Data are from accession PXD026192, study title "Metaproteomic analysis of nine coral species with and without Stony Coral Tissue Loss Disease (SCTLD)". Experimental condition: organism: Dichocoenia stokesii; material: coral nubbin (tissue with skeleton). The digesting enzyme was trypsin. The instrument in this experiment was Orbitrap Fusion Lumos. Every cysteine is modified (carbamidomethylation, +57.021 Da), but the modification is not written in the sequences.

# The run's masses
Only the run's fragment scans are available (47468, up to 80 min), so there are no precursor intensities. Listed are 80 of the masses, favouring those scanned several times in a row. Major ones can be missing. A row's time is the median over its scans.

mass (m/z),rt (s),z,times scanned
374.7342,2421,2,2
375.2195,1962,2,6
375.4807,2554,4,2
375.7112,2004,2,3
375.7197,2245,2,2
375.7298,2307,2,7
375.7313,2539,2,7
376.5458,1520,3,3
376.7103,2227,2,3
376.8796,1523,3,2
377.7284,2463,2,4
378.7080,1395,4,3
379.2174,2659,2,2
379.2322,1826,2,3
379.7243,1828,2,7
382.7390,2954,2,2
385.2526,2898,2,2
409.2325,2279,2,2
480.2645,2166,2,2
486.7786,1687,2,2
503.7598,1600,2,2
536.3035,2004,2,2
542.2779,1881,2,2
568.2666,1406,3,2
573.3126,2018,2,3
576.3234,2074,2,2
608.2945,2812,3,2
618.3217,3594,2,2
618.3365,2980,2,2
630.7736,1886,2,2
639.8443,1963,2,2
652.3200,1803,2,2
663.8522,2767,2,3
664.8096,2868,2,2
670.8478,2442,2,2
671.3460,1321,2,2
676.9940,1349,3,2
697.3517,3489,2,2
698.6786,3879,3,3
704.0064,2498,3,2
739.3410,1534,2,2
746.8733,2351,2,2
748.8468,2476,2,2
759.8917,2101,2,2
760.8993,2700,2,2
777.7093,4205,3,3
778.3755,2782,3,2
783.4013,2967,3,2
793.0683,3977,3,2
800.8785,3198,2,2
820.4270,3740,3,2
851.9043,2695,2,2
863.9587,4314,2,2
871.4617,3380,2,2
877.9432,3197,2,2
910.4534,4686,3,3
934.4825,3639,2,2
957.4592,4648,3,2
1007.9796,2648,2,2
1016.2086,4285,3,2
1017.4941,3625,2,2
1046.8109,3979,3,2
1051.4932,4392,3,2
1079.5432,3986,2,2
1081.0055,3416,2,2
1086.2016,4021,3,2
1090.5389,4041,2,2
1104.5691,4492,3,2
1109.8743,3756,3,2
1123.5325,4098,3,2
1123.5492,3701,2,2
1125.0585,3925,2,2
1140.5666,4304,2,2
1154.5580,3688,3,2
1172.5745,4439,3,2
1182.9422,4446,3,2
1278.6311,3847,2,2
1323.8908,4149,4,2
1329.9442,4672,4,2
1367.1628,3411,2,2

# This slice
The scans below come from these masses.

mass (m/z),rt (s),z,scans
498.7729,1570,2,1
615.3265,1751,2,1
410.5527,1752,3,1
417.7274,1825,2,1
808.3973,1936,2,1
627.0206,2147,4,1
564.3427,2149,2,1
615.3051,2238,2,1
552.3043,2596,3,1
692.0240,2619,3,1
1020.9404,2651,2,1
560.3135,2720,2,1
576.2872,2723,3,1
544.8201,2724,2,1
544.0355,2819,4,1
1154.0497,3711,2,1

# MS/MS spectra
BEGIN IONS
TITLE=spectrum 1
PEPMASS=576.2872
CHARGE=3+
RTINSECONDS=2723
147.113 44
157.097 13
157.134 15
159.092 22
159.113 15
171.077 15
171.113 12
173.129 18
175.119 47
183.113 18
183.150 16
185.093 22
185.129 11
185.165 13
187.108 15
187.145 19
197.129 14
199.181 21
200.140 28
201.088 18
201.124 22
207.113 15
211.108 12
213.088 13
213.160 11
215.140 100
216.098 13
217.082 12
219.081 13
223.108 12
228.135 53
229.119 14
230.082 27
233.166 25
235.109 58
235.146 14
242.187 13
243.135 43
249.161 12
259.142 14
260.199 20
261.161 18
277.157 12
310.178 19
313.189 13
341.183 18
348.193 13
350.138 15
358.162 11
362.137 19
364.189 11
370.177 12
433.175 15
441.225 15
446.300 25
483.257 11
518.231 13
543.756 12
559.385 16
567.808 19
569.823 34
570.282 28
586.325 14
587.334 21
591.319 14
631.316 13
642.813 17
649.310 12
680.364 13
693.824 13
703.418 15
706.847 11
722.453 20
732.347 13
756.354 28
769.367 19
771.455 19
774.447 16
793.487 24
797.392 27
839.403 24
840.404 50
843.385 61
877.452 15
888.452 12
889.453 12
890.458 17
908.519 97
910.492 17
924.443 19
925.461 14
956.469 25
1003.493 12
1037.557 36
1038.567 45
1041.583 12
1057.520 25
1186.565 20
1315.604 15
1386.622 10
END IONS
Fragment matches:
- 175.119: y1
- 441.225: y3
- 756.354: y5
- 843.385: y6
- 956.469: y7
- 1057.520: y8
- 1186.565: y9
- 1315.604: y10
- 1386.622: y11
- 693.824: y11^2
- 228.135: b2
- 649.310: y10-H2O^2
- 211.108: b2-NH3
- 200.140: a2
- 570.282: precursor-H2O^3
- 159.092: immonium W
Candidates:
1. INLAEETLSWEHER (high)

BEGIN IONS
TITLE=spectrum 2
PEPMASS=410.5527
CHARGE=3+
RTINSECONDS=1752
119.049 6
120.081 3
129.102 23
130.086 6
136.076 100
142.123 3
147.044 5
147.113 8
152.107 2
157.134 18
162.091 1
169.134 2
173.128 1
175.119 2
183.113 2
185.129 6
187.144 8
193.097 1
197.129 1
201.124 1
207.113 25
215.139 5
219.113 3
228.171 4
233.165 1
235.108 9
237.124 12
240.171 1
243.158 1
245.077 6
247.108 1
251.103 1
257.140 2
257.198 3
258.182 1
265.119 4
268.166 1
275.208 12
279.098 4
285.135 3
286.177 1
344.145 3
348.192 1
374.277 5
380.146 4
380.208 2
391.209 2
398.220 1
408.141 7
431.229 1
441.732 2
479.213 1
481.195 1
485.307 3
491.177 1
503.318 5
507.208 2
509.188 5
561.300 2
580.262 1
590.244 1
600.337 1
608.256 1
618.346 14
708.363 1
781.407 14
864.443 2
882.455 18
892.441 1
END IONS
Fragment matches:
- 147.113: y1
- 275.208: y2
- 374.277: y3
- 503.318: y4
- 618.346: y5
- 781.407: y6
- 391.209: y6^2
- 882.455: y7
- 441.732: y7^2
- 235.108: b2
- 348.192: b3
- 129.102: y1-H2O
- 130.086: y1-NH3
- 257.198: y2-H2O
- 258.182: y2-NH3
- 485.307: y4-H2O
- 243.158: y4-H2O^2
- 600.337: y5-H2O
- 864.443: y7-H2O
- 431.229: b4-H2O
- 207.113: a2
- 157.134: int. AL-CO
- 185.129: int. AL
- 187.144: int. LT-CO
- 197.129: int. LT-H2O
- 215.139: int. LT
- 228.171: int. VK
- 237.124: int. TY-CO
- 245.077: int. DE
- 247.108: int. TY-H2O
- 251.103: int. YD-CO
- 265.119: int. TY
- 268.166: int. ALT-H2O
- 279.098: int. YD
- 286.177: int. ALT
- 344.145: int. DEV
- 380.146: int. TYD
- 408.141: int. YDE
- 507.208: int. YDEV
- 509.188: int. TYDE
- 136.076: immonium Y
Candidates:
1. YALTYDEVKK (high)

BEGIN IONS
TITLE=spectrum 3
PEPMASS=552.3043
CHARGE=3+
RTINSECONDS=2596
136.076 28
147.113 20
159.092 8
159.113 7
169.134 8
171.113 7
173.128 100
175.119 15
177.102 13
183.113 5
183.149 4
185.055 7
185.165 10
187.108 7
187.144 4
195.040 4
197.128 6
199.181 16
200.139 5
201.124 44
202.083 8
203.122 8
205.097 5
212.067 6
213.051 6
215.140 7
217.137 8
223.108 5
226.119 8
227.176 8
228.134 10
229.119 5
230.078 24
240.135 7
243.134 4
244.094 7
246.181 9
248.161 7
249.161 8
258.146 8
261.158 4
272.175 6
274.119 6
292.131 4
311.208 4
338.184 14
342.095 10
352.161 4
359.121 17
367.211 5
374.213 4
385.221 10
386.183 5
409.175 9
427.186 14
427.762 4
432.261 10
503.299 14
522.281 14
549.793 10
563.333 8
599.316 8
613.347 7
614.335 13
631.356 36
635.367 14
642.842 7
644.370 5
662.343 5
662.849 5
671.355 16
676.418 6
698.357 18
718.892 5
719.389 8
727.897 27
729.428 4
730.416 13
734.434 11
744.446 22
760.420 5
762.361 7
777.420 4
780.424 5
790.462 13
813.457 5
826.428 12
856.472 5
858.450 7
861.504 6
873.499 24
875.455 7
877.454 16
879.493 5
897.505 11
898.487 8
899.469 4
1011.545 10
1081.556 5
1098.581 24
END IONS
Fragment matches:
- 147.113: y1
- 248.161: y2
- 385.221: y3
- 522.281: y4
- 635.367: y5
- 734.434: y6
- 897.505: y7
- 1011.545: y8
- 1098.581: y9
- 549.793: y9^2
- 599.316: y10^2
- 642.842: y11^2
- 671.355: y12^2
- 727.897: y13^2
- 777.420: y14^2
- 201.124: b2
- 644.370: b7
- 367.211: y3-H2O
- 879.493: y7-H2O
- 1081.556: y9-NH3
- 662.343: y12-H2O^2
- 662.849: y12-NH3^2
- 718.892: y13-H2O^2
- 719.389: y13-NH3^2
- 183.113: b2-H2O
- 173.128: a2
- 240.135: int. LGS-H2O
- 258.146: int. LGS
- 136.076: immonium Y
Candidates:
1. TVLGSVSNYVIHHTK (high)

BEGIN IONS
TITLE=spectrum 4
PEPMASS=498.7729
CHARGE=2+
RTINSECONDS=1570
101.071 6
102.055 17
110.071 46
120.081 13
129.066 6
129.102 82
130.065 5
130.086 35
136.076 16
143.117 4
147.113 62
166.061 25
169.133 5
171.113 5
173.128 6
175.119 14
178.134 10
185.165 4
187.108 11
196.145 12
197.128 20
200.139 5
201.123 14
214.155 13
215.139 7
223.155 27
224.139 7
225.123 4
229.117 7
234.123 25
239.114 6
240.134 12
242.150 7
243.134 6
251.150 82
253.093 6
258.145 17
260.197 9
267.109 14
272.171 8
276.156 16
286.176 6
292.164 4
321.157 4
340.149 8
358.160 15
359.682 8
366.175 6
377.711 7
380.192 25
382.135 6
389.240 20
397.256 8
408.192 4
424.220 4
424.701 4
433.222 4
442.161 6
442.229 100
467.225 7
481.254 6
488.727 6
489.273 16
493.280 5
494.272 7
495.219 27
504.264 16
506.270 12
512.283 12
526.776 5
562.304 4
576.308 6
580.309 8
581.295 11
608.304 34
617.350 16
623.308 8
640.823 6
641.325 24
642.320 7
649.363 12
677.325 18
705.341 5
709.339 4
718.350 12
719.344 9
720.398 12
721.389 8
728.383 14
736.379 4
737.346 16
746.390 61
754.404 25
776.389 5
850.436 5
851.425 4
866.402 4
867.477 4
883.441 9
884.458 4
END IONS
Fragment matches:
- 147.113: y1
- 276.156: y2
- 389.240: y3
- 504.264: y4
- 617.350: y5
- 746.390: y6
- 883.441: y7
- 442.229: y7^2
- 251.150: b2
- 380.192: b3
- 493.280: b4
- 608.304: b5
- 721.389: b6
- 850.436: b7
- 129.102: y1-H2O
- 130.086: y1-NH3
- 258.145: y2-H2O
- 728.383: y6-H2O
- 433.222: y7-H2O^2
- 223.155: a2
- 580.309: a5
- 201.123: int. ID-CO
- 215.139: int. EI-CO
- 225.123: int. EI-H2O
- 229.117: int. ID
- 239.114: int. HE-CO
- 243.134: int. EI
- 267.109: int. HE
- 340.149: int. EID-H2O
- 358.160: int. EID
- 495.219: int. HEID
- 102.055: immonium E
- 110.071: immonium H
Candidates:
1. LHEIDLEK (high)

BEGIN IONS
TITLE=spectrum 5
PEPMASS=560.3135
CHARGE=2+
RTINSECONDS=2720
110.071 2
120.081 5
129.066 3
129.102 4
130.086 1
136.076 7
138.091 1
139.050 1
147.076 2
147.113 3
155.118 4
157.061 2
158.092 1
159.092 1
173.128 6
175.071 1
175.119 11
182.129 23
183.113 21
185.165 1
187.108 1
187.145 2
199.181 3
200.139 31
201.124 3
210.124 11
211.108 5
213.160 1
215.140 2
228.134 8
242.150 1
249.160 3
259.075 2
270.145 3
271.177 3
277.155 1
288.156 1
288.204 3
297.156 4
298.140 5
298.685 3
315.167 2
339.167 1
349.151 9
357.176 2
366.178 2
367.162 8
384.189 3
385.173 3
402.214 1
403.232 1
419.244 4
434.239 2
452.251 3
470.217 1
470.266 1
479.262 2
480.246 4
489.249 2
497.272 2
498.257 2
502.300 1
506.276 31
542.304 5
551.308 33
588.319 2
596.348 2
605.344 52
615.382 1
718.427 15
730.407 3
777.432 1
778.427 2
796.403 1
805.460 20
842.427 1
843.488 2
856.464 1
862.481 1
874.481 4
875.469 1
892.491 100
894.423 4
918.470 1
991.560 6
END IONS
Fragment matches:
- 175.119: y1
- 288.204: y2
- 419.244: y3
- 506.276: y4
- 605.344: y5
- 718.427: y6
- 805.460: y7
- 403.232: y7^2
- 892.491: y8
- 991.560: y9
- 228.134: b2
- 315.167: b3
- 158.092: y1-NH3
- 271.177: y2-NH3
- 402.214: y3-NH3
- 489.249: y4-NH3
- 588.319: y5-NH3
- 874.481: y8-H2O
- 875.469: y8-NH3
- 210.124: b2-H2O
- 211.108: b2-NH3
- 297.156: b3-H2O
- 298.140: b3-NH3
- 384.189: b4-H2O
- 385.173: b4-NH3
- 497.272: b5-H2O
- 498.257: b5-NH3
- 200.139: a2
- 551.308: precursor-H2O^2
- 147.076: int. SS-CO
- 157.061: int. SS-H2O
- 173.128: int. SI-CO
- 175.071: int. SS
- 183.113: int. SI-H2O
- 185.165: int. IV-CO
- 187.108: int. VS
- 201.124: int. SI
- 213.160: int. IV
- 270.145: int. SSI-H2O
- 288.156: int. SSI
Candidates:
1. QVSSIVSMLR (high)

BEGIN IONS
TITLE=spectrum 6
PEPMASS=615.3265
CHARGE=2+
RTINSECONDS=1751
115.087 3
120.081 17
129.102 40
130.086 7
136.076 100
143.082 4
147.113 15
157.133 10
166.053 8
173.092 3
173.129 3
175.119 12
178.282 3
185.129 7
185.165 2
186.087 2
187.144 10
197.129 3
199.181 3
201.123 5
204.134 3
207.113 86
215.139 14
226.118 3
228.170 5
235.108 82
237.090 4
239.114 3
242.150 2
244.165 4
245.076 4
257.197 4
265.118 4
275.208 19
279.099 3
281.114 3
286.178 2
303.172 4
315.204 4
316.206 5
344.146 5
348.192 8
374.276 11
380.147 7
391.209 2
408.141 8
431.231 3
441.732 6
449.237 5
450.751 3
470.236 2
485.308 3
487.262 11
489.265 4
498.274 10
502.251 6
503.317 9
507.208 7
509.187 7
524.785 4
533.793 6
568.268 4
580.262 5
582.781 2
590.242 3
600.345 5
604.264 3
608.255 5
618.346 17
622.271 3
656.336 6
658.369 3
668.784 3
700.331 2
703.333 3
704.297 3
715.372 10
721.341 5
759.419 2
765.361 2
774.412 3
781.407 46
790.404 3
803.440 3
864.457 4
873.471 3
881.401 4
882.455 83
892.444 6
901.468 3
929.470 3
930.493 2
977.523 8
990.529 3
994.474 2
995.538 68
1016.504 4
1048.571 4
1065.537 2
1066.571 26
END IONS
Same neutral mass as scan 2, at another charge and at about the same time. Recurring here: scan 2's y2, y3, y4, y5, y6, y6^2, y7 and y7^2.
Fragment matches:
- 147.113: y1
- 275.208: y2
- 374.276: y3
- 503.317: y4
- 618.346: y5
- 781.407: y6
- 391.209: y6^2
- 882.455: y7
- 441.732: y7^2
- 995.538: y8
- 498.274: y8^2
- 1066.571: y9
- 533.793: y9^2
- 235.108: b2
- 348.192: b3
- 449.237: b4
- 129.102: y1-H2O
- 130.086: y1-NH3
- 257.197: y2-H2O
- 485.308: y4-H2O
- 977.523: y8-H2O
- 489.265: y8-H2O^2
- 1048.571: y9-H2O
- 524.785: y9-H2O^2
- 431.231: b4-H2O
- 1065.537: b9-H2O
- 207.113: a2
- 157.133: int. AL-CO
- 185.129: int. AL
- 187.144: int. LT-CO
- 197.129: int. LT-H2O
- 215.139: int. LT
- 228.170: int. VK
- 245.076: int. DE
- 265.118: int. TY
- 279.099: int. YD
- 286.178: int. ALT
- 344.146: int. DEV
- 380.147: int. TYD
- 408.141: int. YDE
- 507.208: int. YDEV
- 509.187: int. TYDE
- 136.076: immonium Y
Candidates:
1. YALTYDEVKK (high)

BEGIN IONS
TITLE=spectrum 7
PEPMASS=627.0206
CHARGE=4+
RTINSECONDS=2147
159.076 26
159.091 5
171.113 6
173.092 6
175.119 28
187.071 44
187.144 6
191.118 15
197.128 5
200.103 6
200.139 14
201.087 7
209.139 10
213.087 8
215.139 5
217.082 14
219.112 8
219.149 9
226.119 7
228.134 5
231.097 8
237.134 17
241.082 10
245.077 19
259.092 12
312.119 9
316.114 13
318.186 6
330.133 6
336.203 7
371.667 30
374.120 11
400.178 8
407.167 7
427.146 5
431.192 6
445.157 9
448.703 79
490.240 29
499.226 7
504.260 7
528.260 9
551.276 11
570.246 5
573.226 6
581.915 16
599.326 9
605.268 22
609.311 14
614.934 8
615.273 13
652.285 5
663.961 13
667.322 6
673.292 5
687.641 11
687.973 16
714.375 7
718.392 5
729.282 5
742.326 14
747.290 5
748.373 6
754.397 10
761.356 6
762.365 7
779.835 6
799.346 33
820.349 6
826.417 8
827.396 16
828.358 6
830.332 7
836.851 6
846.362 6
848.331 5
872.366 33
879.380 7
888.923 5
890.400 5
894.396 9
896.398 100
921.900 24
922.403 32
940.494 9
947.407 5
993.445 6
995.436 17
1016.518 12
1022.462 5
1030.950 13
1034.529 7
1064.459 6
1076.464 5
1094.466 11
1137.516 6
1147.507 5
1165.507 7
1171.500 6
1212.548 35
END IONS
Fragment matches:
- 175.119: y1
- 490.240: y3
- 605.268: y4
- 742.326: y5
- 371.667: y5^2
- 799.346: y6
- 400.178: y6^2
- 896.398: y7
- 448.703: y7^2
- 499.226: y8^2
- 1171.500: y10
- 836.851: y14^2
- 872.366: y15^2
- 581.915: y15^3
- 921.900: y16^2
- 614.934: y16^3
- 995.436: y17^2
- 663.961: y17^3
- 1030.950: y18^2
- 687.641: y18^3
- 187.071: b2
- 316.114: b3
- 445.157: b4
- 879.380: y7-NH3
- 427.146: b4-H2O
- 159.076: a2
- 171.113: int. VA
- 173.092: int. EA-CO
- 191.118: int. AF-CO
- 201.087: int. EA
- 217.082: int. DE-CO
- 219.112: int. AF
- 231.097: int. EE-CO
- 241.082: int. EE-H2O
- 245.077: int. DE
- 259.092: int. EE
- 374.120: int. DEE
- 407.167: int. PGHD
- 159.091: immonium W
- 615.273: y16^3 isotope
- 687.973: y18^3 isotope
- 922.403: y16^2 isotope
Candidates:
1. ADEEAFVADRDDSSTPGHDWER (high)

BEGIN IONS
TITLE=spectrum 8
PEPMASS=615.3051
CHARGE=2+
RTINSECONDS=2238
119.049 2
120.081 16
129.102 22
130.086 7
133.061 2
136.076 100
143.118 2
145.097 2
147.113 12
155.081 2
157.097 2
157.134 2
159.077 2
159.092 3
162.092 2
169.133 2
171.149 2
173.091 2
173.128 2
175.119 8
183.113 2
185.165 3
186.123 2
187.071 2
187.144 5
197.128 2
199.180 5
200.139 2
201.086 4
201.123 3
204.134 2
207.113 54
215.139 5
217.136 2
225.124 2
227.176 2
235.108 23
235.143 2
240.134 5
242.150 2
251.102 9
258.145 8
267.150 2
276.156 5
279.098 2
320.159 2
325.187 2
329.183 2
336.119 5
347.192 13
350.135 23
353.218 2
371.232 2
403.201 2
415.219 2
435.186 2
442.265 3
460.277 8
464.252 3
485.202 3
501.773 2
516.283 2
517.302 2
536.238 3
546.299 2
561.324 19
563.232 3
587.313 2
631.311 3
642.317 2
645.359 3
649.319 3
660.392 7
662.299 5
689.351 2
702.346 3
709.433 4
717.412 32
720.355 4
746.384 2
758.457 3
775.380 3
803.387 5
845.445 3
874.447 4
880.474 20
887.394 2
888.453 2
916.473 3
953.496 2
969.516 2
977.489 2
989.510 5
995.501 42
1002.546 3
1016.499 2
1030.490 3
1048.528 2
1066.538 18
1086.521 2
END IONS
Fragment matches:
- 147.113: y1
- 276.156: y2
- 347.192: y3
- 460.277: y4
- 561.324: y5
- 660.392: y6
- 717.412: y7
- 880.474: y8
- 995.501: y9
- 1066.538: y10
- 235.108: b2
- 350.135: b3
- 129.102: y1-H2O
- 130.086: y1-NH3
- 258.145: y2-H2O
- 329.183: y3-H2O
- 442.265: y4-H2O
- 977.489: y9-H2O
- 1048.528: y10-H2O
- 207.113: a2
- 157.097: int. GV
- 159.077: int. AD-CO
- 173.091: int. AE-CO
- 173.128: int. VT-CO
- 183.113: int. VT-H2O
- 187.071: int. AD
- 187.144: int. TL-CO
- 197.128: int. TL-H2O
- 201.086: int. AE
- 201.123: int. VT
- 215.139: int. TL
- 251.102: int. DY-CO
- 279.098: int. DY
- 320.159: int. YGV
- 336.119: int. DYG
- 371.232: int. GVTL
- 415.219: int. TLAE
- 435.186: int. DYGV
- 136.076: immonium Y
Candidates:
1. YADYGVTLAEK (high)

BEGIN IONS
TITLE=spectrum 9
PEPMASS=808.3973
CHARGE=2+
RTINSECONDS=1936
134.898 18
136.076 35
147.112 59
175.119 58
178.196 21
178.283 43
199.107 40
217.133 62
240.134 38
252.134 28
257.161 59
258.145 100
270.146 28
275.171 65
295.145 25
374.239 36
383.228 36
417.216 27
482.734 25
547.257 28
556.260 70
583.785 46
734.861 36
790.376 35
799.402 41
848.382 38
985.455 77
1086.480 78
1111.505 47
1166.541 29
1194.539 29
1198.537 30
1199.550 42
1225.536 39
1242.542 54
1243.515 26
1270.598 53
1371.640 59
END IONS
Fragment matches:
- 147.112: y1
- 275.171: y2
- 374.239: y3
- 848.382: y7
- 985.455: y8
- 1086.480: y9
- 1270.598: y11
- 734.861: y13^2
- 417.216: b4
- 1111.505: b10
- 556.260: b10^2
- 1242.542: b11
- 257.161: y2-H2O
- 258.145: y2-NH3
- 547.257: b10-H2O^2
- 1225.536: b11-NH3
- 217.133: a2
- 799.402: precursor-H2O^2
- 199.107: int. PT
- 252.134: int. PTA-H2O
- 270.146: int. PTA
- 383.228: int. PTAL
Candidates:
1. FPTALTHNDNMVQK (high)

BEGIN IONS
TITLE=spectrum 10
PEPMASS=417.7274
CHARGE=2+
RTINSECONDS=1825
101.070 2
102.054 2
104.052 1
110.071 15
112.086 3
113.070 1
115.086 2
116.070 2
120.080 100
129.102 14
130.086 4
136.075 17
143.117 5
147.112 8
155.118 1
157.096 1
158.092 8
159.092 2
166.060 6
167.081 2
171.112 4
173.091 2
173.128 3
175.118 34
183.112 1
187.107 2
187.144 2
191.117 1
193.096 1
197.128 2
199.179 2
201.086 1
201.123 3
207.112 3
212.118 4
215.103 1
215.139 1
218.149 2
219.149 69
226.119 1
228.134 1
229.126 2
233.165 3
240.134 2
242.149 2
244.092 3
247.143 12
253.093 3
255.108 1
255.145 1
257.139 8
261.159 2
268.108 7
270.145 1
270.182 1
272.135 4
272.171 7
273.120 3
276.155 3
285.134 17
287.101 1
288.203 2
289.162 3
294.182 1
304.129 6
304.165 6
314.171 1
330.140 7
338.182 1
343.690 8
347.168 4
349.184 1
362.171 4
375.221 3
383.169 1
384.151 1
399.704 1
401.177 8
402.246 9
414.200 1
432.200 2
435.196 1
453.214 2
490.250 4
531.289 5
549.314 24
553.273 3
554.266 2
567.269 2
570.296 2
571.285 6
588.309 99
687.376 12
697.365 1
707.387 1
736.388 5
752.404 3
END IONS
Fragment matches:
- 175.118: y1
- 289.162: y2
- 402.246: y3
- 531.289: y4
- 588.309: y5
- 687.376: y6
- 247.143: b2
- 304.165: b3
- 158.092: y1-NH3
- 272.135: y2-NH3
- 257.139: y4-H2O^2
- 570.296: y5-H2O
- 571.285: y5-NH3
- 219.149: a2
- 129.102: int. VG-CO
- 157.096: int. VG
- 228.134: int. LN
- 414.200: int. GELN
- 102.054: immonium E
- 112.086: immonium R-NH3
- 120.080: immonium F
Candidates:
1. FVGELNR (fairly high)

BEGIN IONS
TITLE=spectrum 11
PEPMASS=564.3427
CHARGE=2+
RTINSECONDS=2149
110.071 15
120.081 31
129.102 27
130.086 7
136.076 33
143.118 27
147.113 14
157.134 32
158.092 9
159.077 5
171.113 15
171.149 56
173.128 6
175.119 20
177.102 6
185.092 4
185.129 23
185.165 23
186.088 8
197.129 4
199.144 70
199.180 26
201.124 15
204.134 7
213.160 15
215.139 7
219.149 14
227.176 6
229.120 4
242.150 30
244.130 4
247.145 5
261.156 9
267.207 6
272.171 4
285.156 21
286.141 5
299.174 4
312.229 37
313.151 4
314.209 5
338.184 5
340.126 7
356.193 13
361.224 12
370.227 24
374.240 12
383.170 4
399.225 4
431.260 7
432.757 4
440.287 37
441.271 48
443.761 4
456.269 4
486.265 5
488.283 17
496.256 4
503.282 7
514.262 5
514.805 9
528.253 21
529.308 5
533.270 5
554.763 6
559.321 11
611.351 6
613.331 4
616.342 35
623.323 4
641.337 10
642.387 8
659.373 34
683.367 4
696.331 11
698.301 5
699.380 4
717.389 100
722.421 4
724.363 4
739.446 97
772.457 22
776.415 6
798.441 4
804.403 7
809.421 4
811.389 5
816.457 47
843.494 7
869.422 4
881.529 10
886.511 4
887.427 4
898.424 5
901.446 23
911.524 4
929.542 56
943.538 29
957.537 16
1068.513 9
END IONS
Fragment matches:
- 147.113: y1
- 204.134: y2
- 374.240: y4
- 431.260: y5
- 488.283: y6
- 559.321: y7
- 616.342: y8
- 717.389: y9
- 816.457: y10
- 929.542: y11
- 514.805: y12^2
- 199.144: b2
- 312.229: b3
- 129.102: y1-H2O
- 130.086: y1-NH3
- 699.380: y9-H2O
- 798.441: y10-H2O
- 911.524: y11-H2O
- 456.269: y11-H2O^2
- 171.149: a2
- 186.088: int. GAG
- 285.156: int. GGGL
- 314.209: int. LVT
Candidates:
1. VVLVTGAGGGLGK (high)

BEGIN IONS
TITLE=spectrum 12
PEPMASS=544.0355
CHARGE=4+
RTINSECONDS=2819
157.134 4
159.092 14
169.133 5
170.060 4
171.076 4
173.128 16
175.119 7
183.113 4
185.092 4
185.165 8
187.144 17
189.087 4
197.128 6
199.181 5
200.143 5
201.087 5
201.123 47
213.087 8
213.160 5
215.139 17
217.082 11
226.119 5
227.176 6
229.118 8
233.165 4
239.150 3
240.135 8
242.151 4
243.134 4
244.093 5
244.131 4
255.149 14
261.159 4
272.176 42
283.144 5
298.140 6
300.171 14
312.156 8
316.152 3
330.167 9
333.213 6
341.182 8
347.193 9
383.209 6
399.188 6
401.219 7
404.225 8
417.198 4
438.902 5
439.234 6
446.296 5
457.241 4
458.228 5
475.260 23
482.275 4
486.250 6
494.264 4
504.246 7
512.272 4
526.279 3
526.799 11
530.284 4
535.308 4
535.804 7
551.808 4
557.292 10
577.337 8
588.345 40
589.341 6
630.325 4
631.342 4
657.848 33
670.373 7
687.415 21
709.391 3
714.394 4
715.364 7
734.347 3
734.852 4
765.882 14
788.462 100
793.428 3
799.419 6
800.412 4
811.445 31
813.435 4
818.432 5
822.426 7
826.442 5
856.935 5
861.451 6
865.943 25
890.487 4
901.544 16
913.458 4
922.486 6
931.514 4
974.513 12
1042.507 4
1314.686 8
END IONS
Fragment matches:
- 333.213: y3
- 446.296: y4
- 577.337: y5
- 714.394: y6
- 811.445: y7
- 974.513: y8
- 551.808: y9^2
- 1314.686: y11
- 657.848: y11^2
- 438.902: y11^3
- 715.364: y12^2
- 765.882: y13^2
- 822.426: y14^2
- 865.943: y15^2
- 922.486: y16^2
- 215.139: b2
- 330.167: b3
- 530.284: b5
- 856.935: y15-H2O^2
- 197.128: b2-H2O
- 312.156: b3-H2O
- 512.272: b5-H2O
- 187.144: a2
- 298.140: int. DIS-H2O
- 316.152: int. DIS
- 341.182: int. PDK
- 417.198: int. TDIS
- 504.246: int. PDKY
- 526.279: int. KYPH
- 439.234: y11^3 isotope
Candidates:
1. LTDISLTDPDKYPHMLSVK (high)

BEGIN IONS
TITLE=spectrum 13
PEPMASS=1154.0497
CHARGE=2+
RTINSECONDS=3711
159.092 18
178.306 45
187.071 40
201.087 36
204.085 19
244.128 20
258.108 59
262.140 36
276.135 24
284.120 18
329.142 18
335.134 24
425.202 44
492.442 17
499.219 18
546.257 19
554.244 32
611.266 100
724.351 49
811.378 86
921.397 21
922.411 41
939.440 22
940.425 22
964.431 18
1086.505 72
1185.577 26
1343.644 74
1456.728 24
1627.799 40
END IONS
Fragment matches:
- 262.140: y2
- 425.202: y3
- 939.440: y8
- 1086.505: y9
- 1185.577: y10
- 1343.644: y12
- 1456.728: y13
- 1627.799: y15
- 258.108: b3
- 329.142: b4
- 964.431: b10
- 244.128: y2-H2O
- 922.411: y8-NH3
- 499.219: b6-H2O
- 201.087: int. GE[Methyl]
- 335.134: int. YGN
Candidates:
1. GGE[Methyl]ATSYGNLGTVFESLGQYDK (low)

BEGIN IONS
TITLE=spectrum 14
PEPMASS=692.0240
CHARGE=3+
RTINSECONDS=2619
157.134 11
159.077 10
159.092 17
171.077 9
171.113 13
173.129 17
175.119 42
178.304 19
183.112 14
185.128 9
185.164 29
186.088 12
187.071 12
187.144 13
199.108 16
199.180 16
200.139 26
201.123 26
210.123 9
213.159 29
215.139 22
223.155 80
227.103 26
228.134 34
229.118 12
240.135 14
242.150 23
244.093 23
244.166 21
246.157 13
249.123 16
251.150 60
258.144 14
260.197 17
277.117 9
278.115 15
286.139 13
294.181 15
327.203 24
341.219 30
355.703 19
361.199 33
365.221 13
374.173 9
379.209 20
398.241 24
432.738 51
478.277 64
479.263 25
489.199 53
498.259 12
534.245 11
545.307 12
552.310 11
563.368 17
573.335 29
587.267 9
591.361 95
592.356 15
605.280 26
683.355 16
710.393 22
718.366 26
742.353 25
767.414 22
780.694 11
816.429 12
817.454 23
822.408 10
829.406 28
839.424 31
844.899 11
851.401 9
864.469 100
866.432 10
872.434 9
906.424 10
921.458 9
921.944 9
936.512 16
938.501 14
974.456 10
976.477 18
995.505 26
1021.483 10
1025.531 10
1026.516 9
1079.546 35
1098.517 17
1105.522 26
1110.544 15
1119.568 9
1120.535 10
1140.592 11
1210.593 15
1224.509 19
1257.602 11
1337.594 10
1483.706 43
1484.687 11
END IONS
Fragment matches:
- 260.197: y2
- 573.335: y6
- 710.393: y7
- 355.703: y7^2
- 767.414: y8
- 864.469: y9
- 432.738: y9^2
- 995.505: y10
- 498.259: y10^2
- 1110.544: y11
- 1257.602: y12
- 1483.706: y14
- 742.353: y14^2
- 251.150: b2
- 379.209: b3
- 478.277: b4
- 591.361: b5
- 817.454: b7
- 1079.546: b9
- 1210.593: b10
- 839.424: y16-H2O^2
- 361.199: b3-H2O
- 1484.687: b13-NH3
- 223.155: a2
- 563.368: a5
- 157.134: int. AI-CO
- 185.128: int. AI
- 185.164: int. VI-CO
- 186.088: int. NA
- 199.108: int. PE-CO
- 200.139: int. QV-CO
- 213.159: int. VI
- 227.103: int. PE
- 228.134: int. QV
- 242.150: int. IQ
- 249.123: int. EF-CO
- 277.117: int. EF
- 341.219: int. IQV
- 374.173: int. PEF
- 489.199: int. PEFD
- 534.245: int. PGHGNA
Candidates:
1. HIQVIPEFDMPGHGNAAIK (high)

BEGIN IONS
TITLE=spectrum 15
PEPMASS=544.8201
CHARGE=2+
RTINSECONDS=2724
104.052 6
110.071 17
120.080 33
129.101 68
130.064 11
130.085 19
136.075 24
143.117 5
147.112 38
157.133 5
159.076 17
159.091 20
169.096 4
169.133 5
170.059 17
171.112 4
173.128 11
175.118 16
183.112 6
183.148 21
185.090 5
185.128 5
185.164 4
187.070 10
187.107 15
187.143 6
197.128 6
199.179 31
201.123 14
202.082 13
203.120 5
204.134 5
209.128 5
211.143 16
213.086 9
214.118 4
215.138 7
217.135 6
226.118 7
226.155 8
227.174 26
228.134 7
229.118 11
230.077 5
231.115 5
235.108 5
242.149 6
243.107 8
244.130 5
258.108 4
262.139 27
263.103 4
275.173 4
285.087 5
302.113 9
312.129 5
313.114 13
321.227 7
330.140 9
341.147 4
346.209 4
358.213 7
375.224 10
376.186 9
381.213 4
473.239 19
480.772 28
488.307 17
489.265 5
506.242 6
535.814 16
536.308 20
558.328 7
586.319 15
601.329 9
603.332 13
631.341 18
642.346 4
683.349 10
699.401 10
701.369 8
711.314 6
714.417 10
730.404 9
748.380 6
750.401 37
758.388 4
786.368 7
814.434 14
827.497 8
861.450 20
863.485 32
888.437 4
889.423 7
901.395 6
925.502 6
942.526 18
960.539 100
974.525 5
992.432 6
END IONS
Fragment matches:
- 147.112: y1
- 262.139: y2
- 375.224: y3
- 488.307: y4
- 603.332: y5
- 750.401: y6
- 863.485: y7
- 960.539: y8
- 480.772: y8^2
- 226.155: b2
- 601.329: b5
- 714.417: b6
- 827.497: b7
- 942.526: b8
- 129.101: y1-H2O
- 130.085: y1-NH3
- 244.130: y2-H2O
- 209.128: b2-NH3
- 321.227: b3-H2O
- 925.502: b8-NH3
- 535.814: precursor-H2O^2
- 536.308: precursor-NH3^2
- 358.213: int. PLF
- 376.186: int. LFD
- 473.239: int. PLFD
- 586.319: int. PLFDL
- 699.401: int. PLFDLL
- 120.080: immonium F
Candidates:
1. KPLFDLLDK (high)

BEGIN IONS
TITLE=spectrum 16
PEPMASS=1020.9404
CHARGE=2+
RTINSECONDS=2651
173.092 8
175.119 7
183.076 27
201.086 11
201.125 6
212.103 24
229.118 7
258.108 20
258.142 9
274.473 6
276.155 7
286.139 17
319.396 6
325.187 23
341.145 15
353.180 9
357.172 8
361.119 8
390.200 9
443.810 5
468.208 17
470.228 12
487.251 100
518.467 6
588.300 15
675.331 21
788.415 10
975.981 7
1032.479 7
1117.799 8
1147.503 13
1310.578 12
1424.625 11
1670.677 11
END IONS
Fragment matches:
- 276.155: y2
- 390.200: y3
- 487.251: y4
- 588.300: y5
- 675.331: y6
- 788.415: y7
- 1032.479: y9
- 1147.503: y10
- 1310.578: y11
- 1424.625: y12
- 1670.677: y14
- 201.086: b2
- 258.108: b3
- 258.142: y2-H2O
- 470.228: y4-NH3
- 183.076: b2-H2O
- 353.180: b4-H2O
- 468.208: b5-H2O
- 173.092: a2
- 201.125: int. LS
- 212.103: int. PN
- 229.118: int. ID
- 286.139: int. GID
- 341.145: int. PNE
- 361.119: int. DMN
Candidates:
1. EAGIDMNYDEDLSTPNEK (high)

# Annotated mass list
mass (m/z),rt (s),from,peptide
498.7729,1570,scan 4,LHEIDLEK
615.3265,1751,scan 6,YALTYDEVKK
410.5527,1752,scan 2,YALTYDEVKK
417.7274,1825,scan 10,FVGELNR
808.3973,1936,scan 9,FPTALTHNDNMVQK
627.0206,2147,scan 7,ADEEAFVADRDDSSTPGHDWER
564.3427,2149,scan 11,VVLVTGAGGGLGK
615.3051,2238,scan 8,YADYGVTLAEK
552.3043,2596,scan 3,TVLGSVSNYVIHHTK
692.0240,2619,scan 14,HIQVIPEFDMPGHGNAAIK
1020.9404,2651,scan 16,EAGIDMNYDEDLSTPNEK
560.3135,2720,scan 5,QVSSIVSMLR
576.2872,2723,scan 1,INLAEETLSWEHER
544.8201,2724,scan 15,KPLFDLLDK
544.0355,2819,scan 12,LTDISLTDPDKYPHMLSVK
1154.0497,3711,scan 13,GGE[Methyl]ATSYGNLGTVFESLGQYDK (only a guess)